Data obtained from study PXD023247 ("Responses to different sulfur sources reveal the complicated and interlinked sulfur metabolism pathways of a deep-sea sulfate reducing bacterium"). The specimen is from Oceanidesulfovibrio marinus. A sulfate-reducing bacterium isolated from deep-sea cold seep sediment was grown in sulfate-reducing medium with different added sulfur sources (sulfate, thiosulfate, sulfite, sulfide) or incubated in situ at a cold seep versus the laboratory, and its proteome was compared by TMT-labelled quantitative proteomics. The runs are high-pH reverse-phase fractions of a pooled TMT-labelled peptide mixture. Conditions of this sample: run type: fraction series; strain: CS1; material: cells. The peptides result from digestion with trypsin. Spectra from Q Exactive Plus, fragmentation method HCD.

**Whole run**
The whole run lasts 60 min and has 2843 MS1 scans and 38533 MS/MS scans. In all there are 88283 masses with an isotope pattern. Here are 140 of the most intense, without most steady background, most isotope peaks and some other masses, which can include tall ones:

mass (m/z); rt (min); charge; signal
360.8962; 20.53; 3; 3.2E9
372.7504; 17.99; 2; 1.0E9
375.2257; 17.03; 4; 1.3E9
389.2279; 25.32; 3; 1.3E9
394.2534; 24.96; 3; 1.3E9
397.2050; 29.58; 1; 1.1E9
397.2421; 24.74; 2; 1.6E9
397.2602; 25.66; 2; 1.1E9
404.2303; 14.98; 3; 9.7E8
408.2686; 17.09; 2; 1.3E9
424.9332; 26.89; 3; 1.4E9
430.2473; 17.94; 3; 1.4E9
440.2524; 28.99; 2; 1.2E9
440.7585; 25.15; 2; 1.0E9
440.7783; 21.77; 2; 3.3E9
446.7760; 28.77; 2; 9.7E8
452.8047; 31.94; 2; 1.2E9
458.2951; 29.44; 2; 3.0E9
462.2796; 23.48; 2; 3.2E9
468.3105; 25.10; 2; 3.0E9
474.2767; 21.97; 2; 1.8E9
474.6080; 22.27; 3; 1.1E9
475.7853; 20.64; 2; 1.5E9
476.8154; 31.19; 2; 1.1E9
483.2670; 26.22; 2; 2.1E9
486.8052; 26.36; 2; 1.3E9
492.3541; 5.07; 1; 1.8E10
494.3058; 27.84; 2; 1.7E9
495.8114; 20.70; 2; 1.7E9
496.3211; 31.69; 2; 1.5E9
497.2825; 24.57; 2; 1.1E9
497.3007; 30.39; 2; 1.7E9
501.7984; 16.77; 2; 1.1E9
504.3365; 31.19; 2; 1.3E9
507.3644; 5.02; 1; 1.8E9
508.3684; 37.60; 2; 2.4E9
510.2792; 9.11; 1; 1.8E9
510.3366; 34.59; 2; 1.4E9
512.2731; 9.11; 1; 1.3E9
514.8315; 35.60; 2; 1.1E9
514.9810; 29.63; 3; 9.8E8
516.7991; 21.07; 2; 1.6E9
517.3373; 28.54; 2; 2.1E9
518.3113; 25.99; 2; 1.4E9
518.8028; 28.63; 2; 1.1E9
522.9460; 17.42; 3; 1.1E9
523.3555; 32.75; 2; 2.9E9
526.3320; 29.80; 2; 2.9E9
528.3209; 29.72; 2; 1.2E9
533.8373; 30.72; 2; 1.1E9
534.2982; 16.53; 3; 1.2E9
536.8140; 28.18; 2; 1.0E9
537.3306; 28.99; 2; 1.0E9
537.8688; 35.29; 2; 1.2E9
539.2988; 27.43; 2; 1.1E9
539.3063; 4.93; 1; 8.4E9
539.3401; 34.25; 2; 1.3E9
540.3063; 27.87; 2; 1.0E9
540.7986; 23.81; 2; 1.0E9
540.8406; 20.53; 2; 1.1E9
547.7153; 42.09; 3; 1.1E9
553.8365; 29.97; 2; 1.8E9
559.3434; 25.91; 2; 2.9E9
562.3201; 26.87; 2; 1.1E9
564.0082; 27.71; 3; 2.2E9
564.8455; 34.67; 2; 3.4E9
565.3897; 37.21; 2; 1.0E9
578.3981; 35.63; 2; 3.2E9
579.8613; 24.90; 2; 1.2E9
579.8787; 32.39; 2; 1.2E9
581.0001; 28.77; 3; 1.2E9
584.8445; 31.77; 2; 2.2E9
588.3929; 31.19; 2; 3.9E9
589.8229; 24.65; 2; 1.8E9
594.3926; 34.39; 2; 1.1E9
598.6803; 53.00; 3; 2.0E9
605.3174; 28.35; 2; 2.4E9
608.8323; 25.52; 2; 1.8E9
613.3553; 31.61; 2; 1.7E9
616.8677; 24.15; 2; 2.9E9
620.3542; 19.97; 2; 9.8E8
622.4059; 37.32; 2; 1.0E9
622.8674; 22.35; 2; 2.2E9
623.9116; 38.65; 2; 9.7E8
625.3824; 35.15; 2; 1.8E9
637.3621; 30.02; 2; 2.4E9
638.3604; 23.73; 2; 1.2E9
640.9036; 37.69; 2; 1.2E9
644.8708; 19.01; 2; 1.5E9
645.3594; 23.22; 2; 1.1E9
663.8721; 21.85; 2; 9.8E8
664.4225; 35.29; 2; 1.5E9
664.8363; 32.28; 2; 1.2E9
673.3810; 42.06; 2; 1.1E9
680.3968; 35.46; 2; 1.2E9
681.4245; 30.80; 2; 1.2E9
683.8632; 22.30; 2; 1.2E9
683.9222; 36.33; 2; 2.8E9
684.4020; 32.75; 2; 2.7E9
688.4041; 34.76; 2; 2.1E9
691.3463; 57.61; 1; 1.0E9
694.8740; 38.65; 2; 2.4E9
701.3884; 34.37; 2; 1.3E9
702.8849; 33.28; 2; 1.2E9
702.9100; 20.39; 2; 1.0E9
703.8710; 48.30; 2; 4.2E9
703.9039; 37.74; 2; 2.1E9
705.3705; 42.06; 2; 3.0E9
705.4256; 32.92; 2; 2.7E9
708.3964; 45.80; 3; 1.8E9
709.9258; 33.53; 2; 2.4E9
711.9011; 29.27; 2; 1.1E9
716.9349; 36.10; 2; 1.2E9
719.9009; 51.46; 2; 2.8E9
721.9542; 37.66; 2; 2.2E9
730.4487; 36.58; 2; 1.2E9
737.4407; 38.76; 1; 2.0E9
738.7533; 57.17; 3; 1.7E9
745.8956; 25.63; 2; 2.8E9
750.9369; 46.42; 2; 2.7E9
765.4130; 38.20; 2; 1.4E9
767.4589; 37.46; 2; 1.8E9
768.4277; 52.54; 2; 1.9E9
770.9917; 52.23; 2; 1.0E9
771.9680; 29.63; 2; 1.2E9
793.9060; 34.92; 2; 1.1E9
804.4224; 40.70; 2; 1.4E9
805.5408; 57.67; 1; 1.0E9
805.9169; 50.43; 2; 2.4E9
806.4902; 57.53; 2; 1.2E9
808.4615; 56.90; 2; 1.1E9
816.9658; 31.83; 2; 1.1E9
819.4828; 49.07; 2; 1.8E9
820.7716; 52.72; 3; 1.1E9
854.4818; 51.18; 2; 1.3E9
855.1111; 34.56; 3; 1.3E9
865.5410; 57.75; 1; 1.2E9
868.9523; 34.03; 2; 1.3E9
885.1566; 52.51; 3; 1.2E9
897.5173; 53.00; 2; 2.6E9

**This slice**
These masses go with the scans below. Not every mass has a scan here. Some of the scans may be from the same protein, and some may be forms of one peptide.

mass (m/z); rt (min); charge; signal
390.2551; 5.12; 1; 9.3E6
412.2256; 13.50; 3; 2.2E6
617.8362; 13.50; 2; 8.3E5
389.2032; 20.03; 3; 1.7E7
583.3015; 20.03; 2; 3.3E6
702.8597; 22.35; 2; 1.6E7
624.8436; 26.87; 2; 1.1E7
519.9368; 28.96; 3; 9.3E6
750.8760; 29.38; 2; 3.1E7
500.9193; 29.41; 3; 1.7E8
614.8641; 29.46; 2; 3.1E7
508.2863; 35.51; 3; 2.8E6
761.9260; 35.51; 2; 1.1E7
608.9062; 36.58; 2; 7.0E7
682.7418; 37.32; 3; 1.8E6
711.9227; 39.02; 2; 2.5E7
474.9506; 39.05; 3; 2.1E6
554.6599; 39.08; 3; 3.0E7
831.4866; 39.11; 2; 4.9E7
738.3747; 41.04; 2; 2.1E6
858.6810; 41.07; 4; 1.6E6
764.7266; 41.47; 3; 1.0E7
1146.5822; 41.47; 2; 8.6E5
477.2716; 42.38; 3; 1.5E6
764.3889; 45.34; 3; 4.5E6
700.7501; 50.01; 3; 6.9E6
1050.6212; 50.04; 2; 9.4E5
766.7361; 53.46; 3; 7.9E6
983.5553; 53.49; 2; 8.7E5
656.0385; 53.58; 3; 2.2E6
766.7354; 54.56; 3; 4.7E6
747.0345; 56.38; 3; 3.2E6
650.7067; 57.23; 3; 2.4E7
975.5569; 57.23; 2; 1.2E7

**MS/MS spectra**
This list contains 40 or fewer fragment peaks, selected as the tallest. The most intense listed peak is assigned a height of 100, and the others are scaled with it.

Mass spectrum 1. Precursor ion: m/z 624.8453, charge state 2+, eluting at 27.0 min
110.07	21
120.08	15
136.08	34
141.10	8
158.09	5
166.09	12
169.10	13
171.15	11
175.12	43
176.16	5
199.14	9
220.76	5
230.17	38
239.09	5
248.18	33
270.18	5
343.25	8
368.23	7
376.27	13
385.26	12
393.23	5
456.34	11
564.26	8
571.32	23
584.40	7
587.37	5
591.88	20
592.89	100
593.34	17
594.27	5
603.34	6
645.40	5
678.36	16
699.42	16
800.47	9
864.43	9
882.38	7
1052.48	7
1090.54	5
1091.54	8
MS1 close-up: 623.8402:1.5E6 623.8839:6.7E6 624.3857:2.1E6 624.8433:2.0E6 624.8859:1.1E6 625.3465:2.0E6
Fragment annotation: immonium Y at 136.08, y1-NH3 at 158.09, y1 at 175.12, whole tag at 230.17, y3-NH3 at 368.23, y3 at 385.26, b1 at 393.23, y5 at 571.32, b4 at 678.36, b6 at 864.43
Match: [+229.1629]-YGLN[+0.9840]GEPIR
P(correct): 98%
Source protein: Undecaprenyl-phosphate glucose phosphotransferase (E8L03_20205, A0ABX6NKF9)

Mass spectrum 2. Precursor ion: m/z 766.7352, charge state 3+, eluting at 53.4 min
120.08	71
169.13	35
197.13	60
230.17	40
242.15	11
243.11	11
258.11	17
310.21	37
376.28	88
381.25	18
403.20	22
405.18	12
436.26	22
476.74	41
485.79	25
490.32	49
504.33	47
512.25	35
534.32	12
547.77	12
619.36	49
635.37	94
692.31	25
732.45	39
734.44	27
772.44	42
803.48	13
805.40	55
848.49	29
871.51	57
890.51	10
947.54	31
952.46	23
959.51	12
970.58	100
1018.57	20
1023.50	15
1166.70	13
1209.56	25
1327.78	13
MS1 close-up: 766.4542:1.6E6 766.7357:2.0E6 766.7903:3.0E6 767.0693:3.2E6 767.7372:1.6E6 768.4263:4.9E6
Fragment annotation: immonium F at 120.08, whole tag at 230.17, internal AAD at 258.11, y1 at 376.28, internal FAAD at 405.18, y2 at 504.33, y3 at 635.37, b4 at 692.31, y4 at 734.44, b5 at 805.40, y5 at 848.49, b6 at 952.46, y6-NH3 at 959.51, b7 at 1023.50, b9 at 1209.56
Match: [+229.1629]-DM[+15.9949]AELFAADLQNVMQK[+229.1629]
P(correct): 99%
Source protein: Glutamate decarboxylase (E8L03_10135, A0ABX6NG61)
Probably co-isolated: [+229.1629]-GVLSGEVVPVIAGSALENK[+229.1629]/3 at m/z 766.46, with y2 at 490.32, y3 at 619.36, y4 at 732.45, b6 at 772.44, y5 at 803.48, b7 at 871.51, y6 at 890.51, y7 at 947.54, b8 at 970.58, y8 at 1018.57, b10 at 1166.70, y11 at 1327.78

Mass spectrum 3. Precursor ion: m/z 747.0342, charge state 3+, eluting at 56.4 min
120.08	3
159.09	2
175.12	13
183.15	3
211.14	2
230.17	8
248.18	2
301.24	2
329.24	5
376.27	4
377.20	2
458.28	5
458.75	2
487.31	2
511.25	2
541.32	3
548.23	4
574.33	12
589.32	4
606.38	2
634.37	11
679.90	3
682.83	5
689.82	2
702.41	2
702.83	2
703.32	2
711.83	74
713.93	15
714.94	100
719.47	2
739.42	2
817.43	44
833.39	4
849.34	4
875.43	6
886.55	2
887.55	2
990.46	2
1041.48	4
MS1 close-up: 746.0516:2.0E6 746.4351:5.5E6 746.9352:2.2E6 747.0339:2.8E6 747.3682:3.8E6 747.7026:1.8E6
Fragment annotation: no assignments
Match: unidentified

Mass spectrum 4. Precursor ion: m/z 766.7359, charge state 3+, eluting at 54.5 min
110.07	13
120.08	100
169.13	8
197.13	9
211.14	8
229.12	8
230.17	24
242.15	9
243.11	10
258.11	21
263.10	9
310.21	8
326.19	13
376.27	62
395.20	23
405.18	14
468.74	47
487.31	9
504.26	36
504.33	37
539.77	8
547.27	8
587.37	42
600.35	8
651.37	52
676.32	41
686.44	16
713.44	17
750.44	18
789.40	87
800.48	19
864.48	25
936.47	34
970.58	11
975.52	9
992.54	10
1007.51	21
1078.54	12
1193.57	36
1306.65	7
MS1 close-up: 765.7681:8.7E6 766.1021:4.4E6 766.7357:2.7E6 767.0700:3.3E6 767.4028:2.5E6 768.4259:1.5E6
Fragment annotation: immonium F at 120.08, internal DL at 229.12, whole tag at 230.17, internal LQ at 242.15, internal QN at 243.11, internal AAD at 258.11, y3²⁺ at 326.19, y1 at 376.27, internal FAAD at 405.18, y2-NH3 at 487.31, y2 at 504.33, b3 at 547.27, y3-CH4SO at 587.37, y3 at 651.37, b4 at 676.32, y4-CH4SO at 686.44, y4 at 750.44, b5 at 789.40, y5-CH4SO at 800.48, y5 at 864.48, b6 at 936.47, y6-NH3 at 975.52, y6 at 992.54, b7 at 1007.51, b8 at 1078.54, b9 at 1193.57, b10 at 1306.65
Match: [+229.1629]-DMAELFAADLQNVM[+15.9949]QK[+229.1629]
P(correct): 99%
Source protein: Glutamate decarboxylase (E8L03_10135, A0ABX6NG61)

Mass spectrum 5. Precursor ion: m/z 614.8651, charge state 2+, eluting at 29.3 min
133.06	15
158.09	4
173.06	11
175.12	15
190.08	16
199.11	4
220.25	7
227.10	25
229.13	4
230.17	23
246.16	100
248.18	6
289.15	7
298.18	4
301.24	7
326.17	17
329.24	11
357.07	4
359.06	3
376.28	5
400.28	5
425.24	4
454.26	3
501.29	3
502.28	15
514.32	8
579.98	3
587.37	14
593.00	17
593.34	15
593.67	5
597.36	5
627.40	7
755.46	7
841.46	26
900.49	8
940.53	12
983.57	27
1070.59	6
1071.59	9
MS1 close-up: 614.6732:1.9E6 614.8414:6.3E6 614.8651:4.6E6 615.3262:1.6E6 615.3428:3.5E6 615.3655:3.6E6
Fragment annotation: y1-NH3 at 158.09, y1 at 175.12, y2-NH3 at 229.13, whole tag at 230.17, y2 at 246.16, a1 at 301.24, b1 at 329.24, b2 at 400.28, b3 at 514.32, b4 at 627.40, b5 at 755.46, y8 at 900.49, b7 at 983.57
Match: [+229.1629]-VANLQLDAR
P(correct): 99%
Source protein: Formate dehydrogenase accessory protein FdhE (DQK91_10850, A0A6P1ZIW9)

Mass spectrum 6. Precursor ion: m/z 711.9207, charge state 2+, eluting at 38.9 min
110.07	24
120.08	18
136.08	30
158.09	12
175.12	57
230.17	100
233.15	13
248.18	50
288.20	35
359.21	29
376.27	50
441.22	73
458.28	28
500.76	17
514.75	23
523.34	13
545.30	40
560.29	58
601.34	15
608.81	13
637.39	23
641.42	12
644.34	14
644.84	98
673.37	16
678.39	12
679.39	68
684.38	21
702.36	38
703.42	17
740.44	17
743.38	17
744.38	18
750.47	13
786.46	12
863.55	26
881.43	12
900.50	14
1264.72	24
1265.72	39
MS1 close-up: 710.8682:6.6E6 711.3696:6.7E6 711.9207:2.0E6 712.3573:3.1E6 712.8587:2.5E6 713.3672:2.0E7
Fragment annotation: immonium F at 120.08, whole tag at 230.17, y1 at 376.27, y2 at 523.34, b4 at 560.29, y3 at 637.39, b5 at 673.37, y4 at 750.47, b6 at 786.46, y5 at 863.55, b7 at 900.50
Match: [+229.1629]-GGTDIINFK[+229.1629]
P(correct): 99%
Source protein: SDR family oxidoreductase (DQK91_05295, A0A6P1ZL74)

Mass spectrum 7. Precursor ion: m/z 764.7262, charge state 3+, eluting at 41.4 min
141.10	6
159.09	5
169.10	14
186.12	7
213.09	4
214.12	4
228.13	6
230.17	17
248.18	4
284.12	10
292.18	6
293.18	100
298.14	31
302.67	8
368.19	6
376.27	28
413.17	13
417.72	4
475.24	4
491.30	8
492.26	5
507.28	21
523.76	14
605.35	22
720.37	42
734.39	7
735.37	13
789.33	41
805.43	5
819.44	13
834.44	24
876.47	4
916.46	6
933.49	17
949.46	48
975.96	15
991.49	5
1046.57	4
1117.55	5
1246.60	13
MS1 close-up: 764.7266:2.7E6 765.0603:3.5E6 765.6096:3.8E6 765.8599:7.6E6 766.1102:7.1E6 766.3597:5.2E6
Fragment annotation: internal PA-CO at 141.10, internal PA at 169.10, internal NV-CO at 186.12, internal DP at 213.09, internal NV at 214.12, internal IN at 228.13, whole tag at 230.17, internal DPA at 284.12, internal PAE at 298.14, y1 at 376.27, internal DPAE at 413.17, y2 at 491.30, b2 at 507.28, y3 at 605.35, y4 at 720.37, b4 at 735.37, y5 at 819.44, b5 at 834.44, y6-NH3 at 916.46, y6 at 933.49, b6 at 949.46, y7 at 1046.57, b8 at 1117.55, b9 at 1246.60
Match: [+229.1629]-YNPMVDPAEINVDNDK[+229.1629]
P(correct): 99%
Source protein: Small ribosomal subunit protein bS16 (rpsP, A0A6P1ZKR2)

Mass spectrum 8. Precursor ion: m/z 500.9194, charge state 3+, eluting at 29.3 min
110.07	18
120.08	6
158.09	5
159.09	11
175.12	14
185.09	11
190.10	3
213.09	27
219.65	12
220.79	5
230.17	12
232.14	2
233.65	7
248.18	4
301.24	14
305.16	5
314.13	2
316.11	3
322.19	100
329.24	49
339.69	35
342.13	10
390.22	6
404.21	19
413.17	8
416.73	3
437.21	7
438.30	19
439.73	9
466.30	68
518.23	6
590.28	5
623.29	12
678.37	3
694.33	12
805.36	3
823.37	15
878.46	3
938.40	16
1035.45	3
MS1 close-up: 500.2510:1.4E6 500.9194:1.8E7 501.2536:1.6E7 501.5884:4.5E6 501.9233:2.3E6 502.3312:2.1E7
Fragment annotation: immonium H at 110.07, immonium F at 120.08, y1-NH3 at 158.09, immonium W at 159.09, y1 at 175.12, internal PD-CO at 185.09, internal PD at 213.09, whole tag at 230.17, b2²⁺ at 233.65, a1 at 301.24, y2-NH3 at 305.16, internal DEA at 316.11, y2 at 322.19, b1 at 329.24, b4²⁺ at 339.69, internal PDE at 342.13, b5²⁺ at 404.21, internal PDEA at 413.17, y3 at 437.21, a2 at 438.30, b6²⁺ at 439.73, b2 at 466.30, y8²⁺ at 518.23, b8²⁺ at 590.28, y4 at 623.29, b4 at 678.37, y5 at 694.33, y6-H2O at 805.36, y6 at 823.37, b6 at 878.46, y7 at 938.40, y8 at 1035.45
Match: [+229.1629]-VHPDEAWDFR
P(correct): 99%
Source protein: Glutamate decarboxylase (E8L03_10135, A0ABX6NG61)

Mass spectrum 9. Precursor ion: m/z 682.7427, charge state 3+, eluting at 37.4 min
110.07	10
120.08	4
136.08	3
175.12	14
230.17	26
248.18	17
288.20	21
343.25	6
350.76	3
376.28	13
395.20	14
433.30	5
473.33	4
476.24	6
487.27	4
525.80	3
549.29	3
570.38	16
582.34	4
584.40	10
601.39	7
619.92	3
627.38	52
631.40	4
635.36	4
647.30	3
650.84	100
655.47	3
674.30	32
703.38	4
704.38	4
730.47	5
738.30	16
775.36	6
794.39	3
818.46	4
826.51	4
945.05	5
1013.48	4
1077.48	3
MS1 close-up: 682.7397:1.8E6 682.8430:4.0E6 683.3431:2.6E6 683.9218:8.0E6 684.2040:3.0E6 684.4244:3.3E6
Fragment annotation: immonium Y at 136.08, y1 at 175.12, whole tag at 230.17, b1 at 343.25, b2²⁺ at 350.76, y3 at 395.20, b8²⁺ at 619.92, b12²⁺ at 826.51
Match: [+229.1629]-IK[+229.1629]PGITGLAQVN[+0.9840]GYR
P(correct): 55%
Source protein: Undecaprenyl-phosphate glucose phosphotransferase (E8L03_20205, A0ABX6NKF9), if the peptide is right

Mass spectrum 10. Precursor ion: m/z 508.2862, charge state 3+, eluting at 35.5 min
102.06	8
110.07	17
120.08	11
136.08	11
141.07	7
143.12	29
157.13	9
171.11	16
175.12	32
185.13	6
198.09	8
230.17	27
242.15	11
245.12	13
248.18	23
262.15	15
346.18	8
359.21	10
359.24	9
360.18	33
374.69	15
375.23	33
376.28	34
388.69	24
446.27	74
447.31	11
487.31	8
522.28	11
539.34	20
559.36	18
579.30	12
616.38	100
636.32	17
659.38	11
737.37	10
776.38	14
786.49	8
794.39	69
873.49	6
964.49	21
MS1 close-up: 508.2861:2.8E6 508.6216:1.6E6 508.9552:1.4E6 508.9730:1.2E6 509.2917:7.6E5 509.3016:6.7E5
Fragment annotation: immonium E at 102.06, immonium Y at 136.08, internal GL-CO at 143.12, internal LA-CO at 157.13, internal GL at 171.11, y1 at 175.12, internal LA at 185.13, whole tag at 230.17, internal GLA at 242.15, y2-NH3 at 245.12, y2 at 262.15, b1 at 359.21, y3 at 375.23, y4 at 446.27, b2 at 522.28, y5 at 559.36, b3 at 579.30, y6 at 616.38, b4 at 636.32, b5 at 737.37, b6-H2O at 776.38, y8 at 786.49, b6 at 794.39, b8 at 964.49
Match: [+229.1629]-EYGGTGLGLAISR
P(correct): 99%
Source protein: histidine kinase (E8L03_18350, A0ABX6NJB0)

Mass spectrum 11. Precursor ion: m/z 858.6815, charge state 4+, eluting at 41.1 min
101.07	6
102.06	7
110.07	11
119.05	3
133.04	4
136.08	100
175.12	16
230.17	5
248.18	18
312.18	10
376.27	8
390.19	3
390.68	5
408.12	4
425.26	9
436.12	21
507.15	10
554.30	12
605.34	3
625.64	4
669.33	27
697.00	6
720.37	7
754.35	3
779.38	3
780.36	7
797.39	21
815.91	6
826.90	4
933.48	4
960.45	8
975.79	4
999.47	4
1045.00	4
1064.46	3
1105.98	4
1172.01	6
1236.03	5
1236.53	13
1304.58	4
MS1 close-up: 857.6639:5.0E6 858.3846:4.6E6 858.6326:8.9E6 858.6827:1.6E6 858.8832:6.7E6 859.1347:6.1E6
Compared with scan 7, this peptide measures about 1139.54 Da heavier. The peaks in common include that scan's y1, y3, y4 and y6.
Fragment annotation: immonium E at 102.06, immonium H at 110.07, immonium Y at 136.08, whole tag at 230.17, y1 at 376.27, y3 at 605.34, b14³⁺ at 625.64, b16³⁺ at 697.00, y4 at 720.37, b12²⁺ at 815.91, y6 at 933.48, b16²⁺ at 1045.00
Match: [+229.1629]-DGRPLDYLGHYNPM[+15.9949]VDPAEINVDNDK[+229.1629]
P(correct): 90%
Source protein: Small ribosomal subunit protein bS16 (rpsP, A0A6P1ZKR2)

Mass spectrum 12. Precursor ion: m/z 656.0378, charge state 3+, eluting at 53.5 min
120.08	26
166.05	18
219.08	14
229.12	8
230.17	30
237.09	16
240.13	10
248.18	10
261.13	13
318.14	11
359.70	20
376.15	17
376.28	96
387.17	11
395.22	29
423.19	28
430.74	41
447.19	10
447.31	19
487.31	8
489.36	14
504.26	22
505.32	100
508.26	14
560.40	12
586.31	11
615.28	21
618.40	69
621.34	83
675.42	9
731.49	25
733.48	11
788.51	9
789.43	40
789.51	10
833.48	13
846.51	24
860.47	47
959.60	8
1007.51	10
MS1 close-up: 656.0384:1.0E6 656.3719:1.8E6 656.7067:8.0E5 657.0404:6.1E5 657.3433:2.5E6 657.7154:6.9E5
Fragment annotation: internal AM[+15.9949] at 219.08, internal LD at 229.12, whole tag at 230.17, internal PAA at 240.13, internal M[+15.9949]L at 261.13, internal M[+15.9949]LD at 376.15, y1 at 376.28, internal PAAM[+15.9949] at 387.17, internal AM[+15.9949]LD at 447.19, y2-H2O at 487.31, y2 at 505.32, b2 at 508.26, internal PAAM[+15.9949]LD at 615.28, y3 at 618.40, b3 at 621.34, y4 at 731.49, b5 at 789.43, y5 at 846.51, b6 at 860.47, y6 at 959.60, b7 at 1007.51
Match: [+229.1629]-DYLPAAM[+15.9949]LDLLEK[+229.1629]
P(correct): 99%
Source protein: Formate dehydrogenase accessory protein FdhE (DQK91_10850, A0A6P1ZIW9)

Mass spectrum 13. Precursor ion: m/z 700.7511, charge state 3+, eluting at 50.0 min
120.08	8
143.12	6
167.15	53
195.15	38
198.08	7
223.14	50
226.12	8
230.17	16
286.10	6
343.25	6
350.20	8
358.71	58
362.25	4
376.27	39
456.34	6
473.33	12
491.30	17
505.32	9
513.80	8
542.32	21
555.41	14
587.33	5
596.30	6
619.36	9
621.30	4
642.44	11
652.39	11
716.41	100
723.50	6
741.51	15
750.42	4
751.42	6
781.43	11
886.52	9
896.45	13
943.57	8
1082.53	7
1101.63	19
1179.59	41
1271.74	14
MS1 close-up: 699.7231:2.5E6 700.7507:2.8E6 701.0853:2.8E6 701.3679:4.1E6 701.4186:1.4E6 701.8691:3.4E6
Fragment annotation: internal PQ at 226.12, whole tag at 230.17, b1 at 343.25, y4-NH3²⁺ at 350.20, y4²⁺ at 358.71, y1 at 376.27, b2 at 456.34, y2 at 491.30, b3 at 555.41, y3 at 619.36, b4 at 642.44, y4 at 716.41, b5-H2O at 723.50, b5 at 741.51, y6 at 886.52, b7 at 943.57, b9 at 1101.63, b11 at 1271.74
Match: [+229.1629]-ILVSVSDTGIGIPQDK[+229.1629]
P(correct): 99%
Source protein: histidine kinase (E8L03_18350, A0ABX6NJB0)

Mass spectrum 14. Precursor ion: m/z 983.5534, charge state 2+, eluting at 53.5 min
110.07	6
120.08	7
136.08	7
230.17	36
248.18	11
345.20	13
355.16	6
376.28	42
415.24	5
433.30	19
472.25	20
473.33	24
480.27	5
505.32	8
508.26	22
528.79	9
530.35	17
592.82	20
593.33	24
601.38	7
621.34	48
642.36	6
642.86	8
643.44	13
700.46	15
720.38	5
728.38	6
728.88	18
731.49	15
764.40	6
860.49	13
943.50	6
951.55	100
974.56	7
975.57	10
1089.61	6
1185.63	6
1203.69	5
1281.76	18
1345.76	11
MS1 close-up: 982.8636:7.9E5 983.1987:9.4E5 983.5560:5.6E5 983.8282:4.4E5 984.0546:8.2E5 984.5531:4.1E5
Same neutral mass as scan 12, at another charge and at about the same time. The peaks in common include that scan's b2, b3, y1, y2 and y4.
Fragment annotation: immonium Y at 136.08, whole tag at 230.17, b1 at 345.20, y1 at 376.28, a2 at 480.27, y2 at 505.32, b2 at 508.26, b3 at 621.34, y4 at 731.49, b7-CH4SO at 943.50, precursor-CH4SO²⁺ at 951.55, y7-NH3 at 1089.61, y10-CH4SO at 1281.76, y10 at 1345.76
Match: [+229.1629]-DYLPAAM[+15.9949]LDLLEK[+229.1629]
P(correct): 99%
Source protein: Formate dehydrogenase accessory protein FdhE (DQK91_10850, A0A6P1ZIW9)

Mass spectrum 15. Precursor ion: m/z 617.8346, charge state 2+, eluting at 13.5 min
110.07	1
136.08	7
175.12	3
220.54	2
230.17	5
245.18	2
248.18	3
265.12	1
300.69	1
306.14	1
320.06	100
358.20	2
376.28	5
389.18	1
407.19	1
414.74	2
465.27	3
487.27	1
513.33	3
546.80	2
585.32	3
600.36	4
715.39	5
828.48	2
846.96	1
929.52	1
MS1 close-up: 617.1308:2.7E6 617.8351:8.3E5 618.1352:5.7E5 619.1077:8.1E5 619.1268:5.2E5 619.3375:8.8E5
Fragment annotation: immonium H at 110.07, immonium Y at 136.08, whole tag at 230.17, b3 at 306.14, y4²⁺ at 358.20, y1 at 376.28, b4-H2O at 389.18, b4 at 407.19, y5²⁺ at 414.74, y6²⁺ at 465.27, y2 at 513.33, y7²⁺ at 546.80, y3 at 600.36, y4 at 715.39, y5 at 828.48, y6 at 929.52
Match: AAYTLDSHK[+229.1629]
P(correct): 99%
Source protein: Tetratricopeptide repeat protein (E8L03_12935, A0ABX6NHP7)

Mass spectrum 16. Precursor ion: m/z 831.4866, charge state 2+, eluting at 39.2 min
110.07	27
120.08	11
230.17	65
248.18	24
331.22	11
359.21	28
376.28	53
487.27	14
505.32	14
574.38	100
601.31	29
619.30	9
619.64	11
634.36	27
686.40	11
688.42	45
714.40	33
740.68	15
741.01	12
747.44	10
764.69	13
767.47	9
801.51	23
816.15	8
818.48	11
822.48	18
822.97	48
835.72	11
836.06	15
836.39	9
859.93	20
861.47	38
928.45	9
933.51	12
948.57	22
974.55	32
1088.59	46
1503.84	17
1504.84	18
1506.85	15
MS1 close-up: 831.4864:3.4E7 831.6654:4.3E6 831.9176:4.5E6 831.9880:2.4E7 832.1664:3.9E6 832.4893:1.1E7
Fragment annotation: immonium F at 120.08, whole tag at 230.17, a1 at 331.22, b1 at 359.21, y1 at 376.28, b2 at 487.27, y3 at 574.38, b3 at 601.31, a4 at 686.40, y4 at 688.42, b4 at 714.40, y5 at 801.51, precursor-H2O²⁺ at 822.48, precursor-NH3²⁺ at 822.97, b5 at 861.47, y6 at 948.57, b6 at 974.55, b7 at 1088.59
Match: [+229.1629]-EQNLFLNPTK[+229.1629]
P(correct): 99%
Source protein: PSP1 C-terminal domain-containing protein (DQK91_08150, A0A6P1ZKU7)

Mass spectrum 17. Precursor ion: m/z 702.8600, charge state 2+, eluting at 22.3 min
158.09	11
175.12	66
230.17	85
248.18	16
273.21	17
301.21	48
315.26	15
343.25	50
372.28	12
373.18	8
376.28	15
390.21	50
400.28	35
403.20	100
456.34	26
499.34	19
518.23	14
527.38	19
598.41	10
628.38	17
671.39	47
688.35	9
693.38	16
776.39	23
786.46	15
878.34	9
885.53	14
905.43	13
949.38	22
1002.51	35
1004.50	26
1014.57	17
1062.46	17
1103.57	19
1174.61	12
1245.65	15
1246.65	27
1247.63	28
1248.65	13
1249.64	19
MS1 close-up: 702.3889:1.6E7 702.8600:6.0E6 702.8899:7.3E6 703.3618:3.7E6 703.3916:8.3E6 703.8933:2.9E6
Fragment annotation: y1-NH3 at 158.09, y1 at 175.12, whole tag at 230.17, a1 at 315.26, b1 at 343.25, y4 at 403.20, b2 at 456.34, y5 at 518.23, b3 at 527.38, b4 at 598.41, y8 at 878.34, y9 at 949.38, b7 at 1002.51, y10 at 1062.46
Match: [+229.1629]-LIAAC[+57.0215]EDGGNR
P(correct): 99%
Source protein: histidine kinase (E8L03_18350, A0ABX6NJB0)
Probably co-isolated: [+229.1629]-AVVESAVESGAR/2 at m/z 702.39, with y4 at 390.21, b2 at 400.28, b3 at 499.34, b4 at 628.38, y8 at 776.39, b6 at 786.46, b7 at 885.53, y9 at 905.43, y10 at 1004.50, b8 at 1014.57, y11 at 1103.57

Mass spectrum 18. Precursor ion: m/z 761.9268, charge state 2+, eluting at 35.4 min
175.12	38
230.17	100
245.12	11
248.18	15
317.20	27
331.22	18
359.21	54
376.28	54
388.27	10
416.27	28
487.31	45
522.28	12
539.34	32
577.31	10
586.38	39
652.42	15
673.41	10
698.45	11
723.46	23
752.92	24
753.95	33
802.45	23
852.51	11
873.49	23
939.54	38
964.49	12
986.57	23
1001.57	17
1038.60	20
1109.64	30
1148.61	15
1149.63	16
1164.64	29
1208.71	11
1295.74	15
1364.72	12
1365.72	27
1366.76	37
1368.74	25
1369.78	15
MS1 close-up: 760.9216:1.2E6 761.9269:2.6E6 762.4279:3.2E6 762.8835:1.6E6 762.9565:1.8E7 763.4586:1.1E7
Same neutral mass as scan 10, at another charge and at about the same time. The peaks in common include scan 10's b1, b2, b8 and y1.
Fragment annotation: y1 at 175.12, whole tag at 230.17, y2-NH3 at 245.12, a1 at 331.22, b1 at 359.21, b2 at 522.28, precursor-H2O²⁺ at 752.92, b8 at 964.49, y11 at 1001.57, b10 at 1148.61, y12 at 1164.64
Match: [+229.1629]-EYGGTGLGLAISR
P(correct): 90%
Source protein: histidine kinase (E8L03_18350, A0ABX6NJB0)

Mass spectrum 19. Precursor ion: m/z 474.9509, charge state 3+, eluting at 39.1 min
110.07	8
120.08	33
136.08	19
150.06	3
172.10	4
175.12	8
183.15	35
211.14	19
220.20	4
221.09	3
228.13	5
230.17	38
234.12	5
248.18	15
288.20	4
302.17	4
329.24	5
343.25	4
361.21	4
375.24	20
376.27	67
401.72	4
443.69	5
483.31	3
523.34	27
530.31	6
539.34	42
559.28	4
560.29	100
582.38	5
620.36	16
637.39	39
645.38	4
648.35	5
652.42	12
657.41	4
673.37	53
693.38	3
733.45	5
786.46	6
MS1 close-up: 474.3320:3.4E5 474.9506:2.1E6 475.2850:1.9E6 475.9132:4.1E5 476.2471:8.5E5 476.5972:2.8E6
The same neutral mass as scan 6, in a different charge state and at about the same time. Recurring here: that scan's b4, b5, b6, y1, y2 and y3.
Fragment annotation: immonium F at 120.08, internal IN at 228.13, whole tag at 230.17, y1 at 376.27, y2 at 523.34, b4 at 560.29, y3-NH3 at 620.36, y3 at 637.39, a5 at 645.38, b5 at 673.37, y4-NH3 at 733.45, b6 at 786.46
Match: [+229.1629]-GGTDIINFK[+229.1629]
P(correct): 99%
Source protein: SDR family oxidoreductase (DQK91_05295, A0A6P1ZL74)

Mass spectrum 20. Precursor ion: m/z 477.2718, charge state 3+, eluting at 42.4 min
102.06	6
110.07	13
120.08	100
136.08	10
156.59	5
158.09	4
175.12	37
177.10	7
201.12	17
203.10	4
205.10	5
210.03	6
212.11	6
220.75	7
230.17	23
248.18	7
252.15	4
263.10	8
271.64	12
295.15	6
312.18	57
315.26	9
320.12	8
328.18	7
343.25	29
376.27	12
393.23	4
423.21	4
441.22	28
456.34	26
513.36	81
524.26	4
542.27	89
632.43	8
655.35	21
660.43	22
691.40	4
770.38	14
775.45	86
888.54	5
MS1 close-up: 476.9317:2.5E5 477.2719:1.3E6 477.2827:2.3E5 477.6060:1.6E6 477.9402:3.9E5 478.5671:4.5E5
Fragment annotation: immonium E at 102.06, immonium H at 110.07, immonium F at 120.08, y2²⁺ at 156.59, y1-NH3 at 158.09, y1 at 175.12, internal GF-CO at 177.10, internal GF at 205.10, y3-H2O²⁺ at 212.11, whole tag at 230.17, internal FD at 263.10, y4²⁺ at 271.64, y2-NH3 at 295.15, y2 at 312.18, a1 at 315.26, internal GFD at 320.12, y5²⁺ at 328.18, b1 at 343.25, y3-H2O at 423.21, y3 at 441.22, b2 at 456.34, b3 at 513.36, y4-H2O at 524.26, y4 at 542.27, a4 at 632.43, y5 at 655.35, b4 at 660.43, y6 at 770.38, b5 at 775.45, b6 at 888.54
Match: [+229.1629]-LLGFDITEHR
P(correct): 99%
Source protein: histidine kinase (E8L03_18350, A0ABX6NJB0)

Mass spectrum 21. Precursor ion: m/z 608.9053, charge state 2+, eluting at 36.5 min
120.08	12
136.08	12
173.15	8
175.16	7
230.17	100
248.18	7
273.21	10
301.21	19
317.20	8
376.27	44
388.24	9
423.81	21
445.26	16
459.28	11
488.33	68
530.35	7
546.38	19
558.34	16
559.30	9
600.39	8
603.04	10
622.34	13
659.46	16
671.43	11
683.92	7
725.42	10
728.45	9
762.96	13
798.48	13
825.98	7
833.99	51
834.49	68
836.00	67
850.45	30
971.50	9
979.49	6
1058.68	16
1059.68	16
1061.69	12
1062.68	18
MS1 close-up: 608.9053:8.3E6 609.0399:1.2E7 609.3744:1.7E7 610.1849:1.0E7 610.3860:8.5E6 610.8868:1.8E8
Fragment annotation: whole tag at 230.17, b1 at 317.20, y1 at 376.27, b2 at 445.26, a3 at 530.35, y3 at 546.38, b3 at 558.34, precursor-NH3²⁺ at 600.39, y4 at 659.46, b4 at 671.43, b5 at 728.45
Match: [+229.1629]-SQILGLK[+229.1629]
P(correct): 99%
Source protein: PSP1 C-terminal domain-containing protein (DQK91_08150, A0A6P1ZKU7)
Probably co-isolated: [+229.1629]-ASAYLDELK[+229.1629]K[+229.1629]/3 at m/z 609.04, with b2 at 388.24, b3 at 459.28, b4 at 622.34, b6 at 850.45, b7 at 979.49

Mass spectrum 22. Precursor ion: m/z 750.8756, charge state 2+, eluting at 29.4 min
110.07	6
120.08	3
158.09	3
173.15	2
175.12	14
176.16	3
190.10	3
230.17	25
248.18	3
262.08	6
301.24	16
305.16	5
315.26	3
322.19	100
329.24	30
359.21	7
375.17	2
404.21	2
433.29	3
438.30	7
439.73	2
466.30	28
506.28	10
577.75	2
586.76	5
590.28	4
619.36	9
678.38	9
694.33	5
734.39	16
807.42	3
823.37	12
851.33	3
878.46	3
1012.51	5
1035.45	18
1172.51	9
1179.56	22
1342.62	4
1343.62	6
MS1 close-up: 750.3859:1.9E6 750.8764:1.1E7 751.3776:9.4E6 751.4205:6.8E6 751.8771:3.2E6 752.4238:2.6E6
The same neutral mass as scan 8, at another charge and at about the same time. The peaks in common include scan 8's b6, b6²⁺, b8²⁺, y1, y2, y5, y6 and y8.
Fragment annotation: immonium H at 110.07, immonium F at 120.08, y1-NH3 at 158.09, y1 at 175.12, whole tag at 230.17, a1 at 301.24, y2-NH3 at 305.16, y2 at 322.19, b1 at 329.24, b5²⁺ at 404.21, a2 at 438.30, b6²⁺ at 439.73, b2 at 466.30, y9-H2O²⁺ at 577.75, y9²⁺ at 586.76, b8²⁺ at 590.28, b4 at 678.38, y5 at 694.33, b5 at 807.42, y6 at 823.37, b6 at 878.46, y8 at 1035.45, y9 at 1172.51, b8 at 1179.56
Match: [+229.1629]-VHPDEAWDFR
P(correct): 99%
Source protein: Glutamate decarboxylase (E8L03_10135, A0ABX6NG61)

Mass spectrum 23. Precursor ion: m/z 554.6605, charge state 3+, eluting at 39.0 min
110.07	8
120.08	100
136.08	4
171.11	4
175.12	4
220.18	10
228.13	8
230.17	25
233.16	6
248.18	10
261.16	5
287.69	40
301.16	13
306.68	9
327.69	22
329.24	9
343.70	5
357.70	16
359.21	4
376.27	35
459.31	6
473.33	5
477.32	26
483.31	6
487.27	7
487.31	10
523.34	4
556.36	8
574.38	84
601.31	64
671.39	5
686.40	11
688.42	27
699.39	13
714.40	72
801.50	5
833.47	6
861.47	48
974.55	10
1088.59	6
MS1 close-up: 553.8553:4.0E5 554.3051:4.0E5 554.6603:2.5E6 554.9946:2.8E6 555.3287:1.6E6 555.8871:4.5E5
Same neutral mass as scan 16, at another charge and at about the same time. Recurring here: scan 16's b4, b5, b6, b7, y1, y3, y4 and y5.
Fragment annotation: immonium F at 120.08, internal NL at 228.13, whole tag at 230.17, internal LF-CO at 233.16, internal LF at 261.16, y3²⁺ at 287.69, b1 at 359.21, y1 at 376.27, y2-H2O at 459.31, y2 at 477.32, b2 at 487.27, y3-H2O at 556.36, y3 at 574.38, b3 at 601.31, y4-NH3 at 671.39, a4 at 686.40, y4 at 688.42, b4 at 714.40, y5 at 801.50, a5 at 833.47, b5 at 861.47, b6 at 974.55, b7 at 1088.59
Match: [+229.1629]-EQNLFLNPTK[+229.1629]
P(correct): 99%
Source protein: PSP1 C-terminal domain-containing protein (DQK91_08150, A0A6P1ZKU7)

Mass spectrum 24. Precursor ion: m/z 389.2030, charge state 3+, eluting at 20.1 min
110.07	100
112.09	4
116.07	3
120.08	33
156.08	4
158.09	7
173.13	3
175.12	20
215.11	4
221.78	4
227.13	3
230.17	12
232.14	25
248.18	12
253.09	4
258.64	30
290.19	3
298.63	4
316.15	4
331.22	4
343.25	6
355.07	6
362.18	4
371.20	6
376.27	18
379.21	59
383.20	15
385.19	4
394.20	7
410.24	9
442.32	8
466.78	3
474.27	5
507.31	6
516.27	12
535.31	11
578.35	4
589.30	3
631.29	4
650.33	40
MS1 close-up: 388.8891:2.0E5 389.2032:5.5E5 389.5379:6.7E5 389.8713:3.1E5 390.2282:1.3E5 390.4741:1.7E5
Fragment annotation: immonium H at 110.07, immonium R-NH3 at 112.09, immonium F at 120.08, y1-NH3 at 158.09, y1 at 175.12, y2-NH3 at 215.11, whole tag at 230.17, y2 at 232.14, internal DH at 253.09, y4²⁺ at 258.64, y5²⁺ at 316.15, b1 at 331.22, y3-NH3 at 362.18, y3 at 379.21, precursor-H2O³⁺ at 383.20, b5-H2O²⁺ at 385.19, b5²⁺ at 394.20, a3 at 507.31, y4 at 516.27, b3 at 535.31, y5 at 631.29, b4 at 650.33
Match: [+229.1629]-TGFDHFGR
P(correct): 99%
Source protein: Thiamine-monophosphate kinase (thiL, A0A6P1ZH12)

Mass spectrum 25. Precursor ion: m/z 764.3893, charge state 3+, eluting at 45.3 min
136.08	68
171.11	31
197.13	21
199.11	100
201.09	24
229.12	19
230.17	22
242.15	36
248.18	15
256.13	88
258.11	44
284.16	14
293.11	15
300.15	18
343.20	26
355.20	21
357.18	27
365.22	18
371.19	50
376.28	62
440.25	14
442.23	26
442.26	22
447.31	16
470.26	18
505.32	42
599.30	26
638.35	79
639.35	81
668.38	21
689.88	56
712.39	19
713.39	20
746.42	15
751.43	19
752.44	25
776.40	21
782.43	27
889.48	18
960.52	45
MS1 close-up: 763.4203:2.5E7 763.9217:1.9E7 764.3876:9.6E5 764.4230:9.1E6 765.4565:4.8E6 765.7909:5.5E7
Fragment annotation: immonium Y at 136.08, whole tag at 230.17, y1 at 376.28, y2 at 505.32, y3 at 668.38, b4 at 776.40, y4 at 782.43, b5 at 889.48, b6 at 960.52
Match: [+229.1629]-LLC[+57.0215]C[+57.0215]LAYEQENYEK[+229.1629]
P(correct): 99%
Source protein: PSP1 C-terminal domain-containing protein (DQK91_08150, A0A6P1ZKU7)

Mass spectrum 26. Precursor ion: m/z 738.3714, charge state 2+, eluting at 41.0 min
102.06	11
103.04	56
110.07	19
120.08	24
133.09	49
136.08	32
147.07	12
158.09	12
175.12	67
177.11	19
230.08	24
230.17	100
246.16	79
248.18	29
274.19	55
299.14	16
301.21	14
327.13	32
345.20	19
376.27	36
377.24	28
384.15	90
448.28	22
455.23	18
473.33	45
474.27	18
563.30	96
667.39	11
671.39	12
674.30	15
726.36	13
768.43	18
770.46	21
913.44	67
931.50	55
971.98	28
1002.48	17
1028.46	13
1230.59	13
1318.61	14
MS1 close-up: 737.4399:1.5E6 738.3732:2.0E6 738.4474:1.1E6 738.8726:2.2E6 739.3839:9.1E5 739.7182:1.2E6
Fragment annotation: immonium E at 102.06, immonium F at 120.08, immonium Y at 136.08, y1-NH3 at 158.09, y1 at 175.12, whole tag at 230.17, y2 at 246.16, b1 at 377.24, b2 at 448.28, y4 at 474.27, b3 at 563.30, b4 at 726.36, y7 at 913.44, b6 at 1002.48, y8 at 1028.46, b8 at 1230.59
Match: [+229.1629]-FAN[+0.9840]YFEVEAR
P(correct): 99%
Source protein: Glutamate decarboxylase (E8L03_10135, A0ABX6NG61)

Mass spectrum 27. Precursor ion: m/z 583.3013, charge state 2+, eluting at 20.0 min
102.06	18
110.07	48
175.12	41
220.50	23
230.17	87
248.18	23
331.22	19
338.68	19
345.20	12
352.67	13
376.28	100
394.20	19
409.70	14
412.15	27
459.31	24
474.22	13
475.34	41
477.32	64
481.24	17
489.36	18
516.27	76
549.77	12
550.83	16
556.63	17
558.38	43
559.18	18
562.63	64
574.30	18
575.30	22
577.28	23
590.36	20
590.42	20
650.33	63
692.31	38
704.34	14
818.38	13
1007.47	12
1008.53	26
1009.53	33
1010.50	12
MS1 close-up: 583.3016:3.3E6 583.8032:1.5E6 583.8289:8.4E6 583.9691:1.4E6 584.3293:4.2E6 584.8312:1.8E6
The same neutral mass as scan 24, at another charge and at about the same time. Recurring here: that scan's b1, b4, b5²⁺, y1 and y4.
Fragment annotation: immonium H at 110.07, y1 at 175.12, whole tag at 230.17, b1 at 331.22, b5²⁺ at 394.20, y4 at 516.27, precursor-H2O²⁺ at 574.30, b4 at 650.33
Match: [+229.1629]-TGFDHFGR
P(correct): 98%
Source protein: Thiamine-monophosphate kinase (thiL, A0A6P1ZH12)

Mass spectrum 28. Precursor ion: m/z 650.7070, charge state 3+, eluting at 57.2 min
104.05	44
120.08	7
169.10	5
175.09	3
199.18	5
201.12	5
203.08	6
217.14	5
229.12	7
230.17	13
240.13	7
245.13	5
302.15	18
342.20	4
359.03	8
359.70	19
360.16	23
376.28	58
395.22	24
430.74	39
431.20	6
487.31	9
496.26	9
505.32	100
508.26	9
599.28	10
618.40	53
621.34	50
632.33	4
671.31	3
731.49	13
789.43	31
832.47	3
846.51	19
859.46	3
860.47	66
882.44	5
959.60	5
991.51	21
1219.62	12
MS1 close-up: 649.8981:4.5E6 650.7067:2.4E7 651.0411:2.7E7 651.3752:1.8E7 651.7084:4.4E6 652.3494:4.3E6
Relative to scan 12, the neutral mass is about 15.99 Da lighter. The peaks in common include scan 12's b5, b6, y1, y2, y3, y4, y5 and y6. Moved by the same mass: that scan's b7 to 991.51.
Fragment annotation: immonium M at 104.05, internal PA at 169.10, internal AM-CO at 175.09, internal LD-CO at 201.12, internal AM at 203.08, internal ML-CO at 217.14, internal LD at 229.12, whole tag at 230.17, internal PAA at 240.13, internal ML at 245.13, internal LDL at 342.20, internal MLD at 360.16, y1 at 376.28, internal AMLD at 431.20, y2-H2O at 487.31, y2 at 505.32, b2 at 508.26, internal PAAMLD at 599.28, y3 at 618.40, b3 at 621.34, y4 at 731.49, b5 at 789.43, a6 at 832.47, y5 at 846.51, b6 at 860.47, y6 at 959.60, b7 at 991.51, b9 at 1219.62
Match: [+229.1629]-DYLPAAMLDLLEK[+229.1629]
P(correct): 99%
Source protein: Formate dehydrogenase accessory protein FdhE (DQK91_10850, A0A6P1ZIW9)

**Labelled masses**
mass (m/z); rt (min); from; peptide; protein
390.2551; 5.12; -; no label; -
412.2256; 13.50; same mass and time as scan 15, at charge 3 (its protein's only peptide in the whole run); AAYTLDSHK[+229.1629]; Tetratricopeptide repeat protein (A0ABX6NHP7) (rests on one peptide)
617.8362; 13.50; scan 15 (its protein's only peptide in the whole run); AAYTLDSHK[+229.1629]; Tetratricopeptide repeat protein (A0ABX6NHP7) (rests on one peptide)
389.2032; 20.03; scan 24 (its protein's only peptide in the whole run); [+229.1629]-TGFDHFGR; thiL (rests on one peptide)
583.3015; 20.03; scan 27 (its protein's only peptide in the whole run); [+229.1629]-TGFDHFGR; thiL (rests on one peptide)
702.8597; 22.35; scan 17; [+229.1629]-LIAAC[+57.0215]EDGGNR; histidine kinase (A0ABX6NJB0)
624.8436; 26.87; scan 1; [+229.1629]-YGLN[+0.9840]GEPIR; Undecaprenyl-phosphate glucose phosphotransferase (A0ABX6NKF9)
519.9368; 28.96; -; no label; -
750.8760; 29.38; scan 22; [+229.1629]-VHPDEAWDFR; Glutamate decarboxylase (A0ABX6NG61)
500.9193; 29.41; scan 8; [+229.1629]-VHPDEAWDFR; Glutamate decarboxylase (A0ABX6NG61)
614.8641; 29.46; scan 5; [+229.1629]-VANLQLDAR; Formate dehydrogenase accessory protein FdhE (A0A6P1ZIW9)
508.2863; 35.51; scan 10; [+229.1629]-EYGGTGLGLAISR; histidine kinase (A0ABX6NJB0)
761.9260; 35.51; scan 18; [+229.1629]-EYGGTGLGLAISR; histidine kinase (A0ABX6NJB0)
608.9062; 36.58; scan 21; [+229.1629]-SQILGLK[+229.1629]; PSP1 C-terminal domain-containing protein (A0A6P1ZKU7)
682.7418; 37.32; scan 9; [+229.1629]-IK[+229.1629]PGITGLAQVN[+0.9840]GYR (uncertain); Undecaprenyl-phosphate glucose phosphotransferase (A0ABX6NKF9), if the peptide is right
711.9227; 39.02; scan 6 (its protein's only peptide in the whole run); [+229.1629]-GGTDIINFK[+229.1629]; SDR family oxidoreductase (A0A6P1ZL74) (rests on one peptide)
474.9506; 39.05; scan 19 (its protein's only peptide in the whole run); [+229.1629]-GGTDIINFK[+229.1629]; SDR family oxidoreductase (A0A6P1ZL74) (rests on one peptide)
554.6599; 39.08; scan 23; [+229.1629]-EQNLFLNPTK[+229.1629]; PSP1 C-terminal domain-containing protein (A0A6P1ZKU7)
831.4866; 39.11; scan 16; [+229.1629]-EQNLFLNPTK[+229.1629]; PSP1 C-terminal domain-containing protein (A0A6P1ZKU7)
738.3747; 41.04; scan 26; [+229.1629]-FAN[+0.9840]YFEVEAR; Glutamate decarboxylase (A0ABX6NG61)
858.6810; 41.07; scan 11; [+229.1629]-DGRPLDYLGHYNPM[+15.9949]VDPAEINVDNDK[+229.1629]; rpsP
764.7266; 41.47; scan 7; [+229.1629]-YNPMVDPAEINVDNDK[+229.1629]; rpsP
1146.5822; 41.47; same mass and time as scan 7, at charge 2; [+229.1629]-YNPMVDPAEINVDNDK[+229.1629]; rpsP
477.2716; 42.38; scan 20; [+229.1629]-LLGFDITEHR; histidine kinase (A0ABX6NJB0)
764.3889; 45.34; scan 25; [+229.1629]-LLC[+57.0215]C[+57.0215]LAYEQENYEK[+229.1629]; PSP1 C-terminal domain-containing protein (A0A6P1ZKU7)
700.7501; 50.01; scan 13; [+229.1629]-ILVSVSDTGIGIPQDK[+229.1629]; histidine kinase (A0ABX6NJB0)
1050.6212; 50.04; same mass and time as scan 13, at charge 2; [+229.1629]-ILVSVSDTGIGIPQDK[+229.1629]; histidine kinase (A0ABX6NJB0)
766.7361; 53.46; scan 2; [+229.1629]-DM[+15.9949]AELFAADLQNVMQK[+229.1629]; Glutamate decarboxylase (A0ABX6NG61)
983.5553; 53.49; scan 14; [+229.1629]-DYLPAAM[+15.9949]LDLLEK[+229.1629]; Formate dehydrogenase accessory protein FdhE (A0A6P1ZIW9)
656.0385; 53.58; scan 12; [+229.1629]-DYLPAAM[+15.9949]LDLLEK[+229.1629]; Formate dehydrogenase accessory protein FdhE (A0A6P1ZIW9)
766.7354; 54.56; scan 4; [+229.1629]-DMAELFAADLQNVM[+15.9949]QK[+229.1629]; Glutamate decarboxylase (A0ABX6NG61)
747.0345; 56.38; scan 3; no label; -
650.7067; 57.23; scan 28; [+229.1629]-DYLPAAMLDLLEK[+229.1629]; Formate dehydrogenase accessory protein FdhE (A0A6P1ZIW9)
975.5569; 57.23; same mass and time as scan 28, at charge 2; [+229.1629]-DYLPAAMLDLLEK[+229.1629]; Formate dehydrogenase accessory protein FdhE (A0A6P1ZIW9)

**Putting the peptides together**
- Scans 2, 4, 8, 22 and 26: 3 peptides of Glutamate decarboxylase (E8L03_10135, A0ABX6NG61). These scans cover residues 218-227, 303-312 and 476-491 of its 511 residues.
- Scans 5, 12, 14 and 28: 2 peptides of Formate dehydrogenase accessory protein FdhE (DQK91_10850, A0A6P1ZIW9). These scans cover residues 21-42 of its 293 residues.
- Scans 7 and 11: 2 peptides of Small ribosomal subunit protein bS16 (rpsP, A0A6P1ZKR2). These scans cover residues 30-55 of its 81 residues.
- Scans 10, 13, 17, 18 and 20: 4 peptides of histidine kinase (E8L03_18350, A0ABX6NJB0). These scans cover residues 209-219, 262-271, 611-626 and 644-656 of its 983 residues.
- Scans 16, 21, 23 and 25: 3 peptides of PSP1 C-terminal domain-containing protein (DQK91_08150, A0A6P1ZKU7). These scans cover residues 2-8, 184-193 and 201-214 of its 548 residues.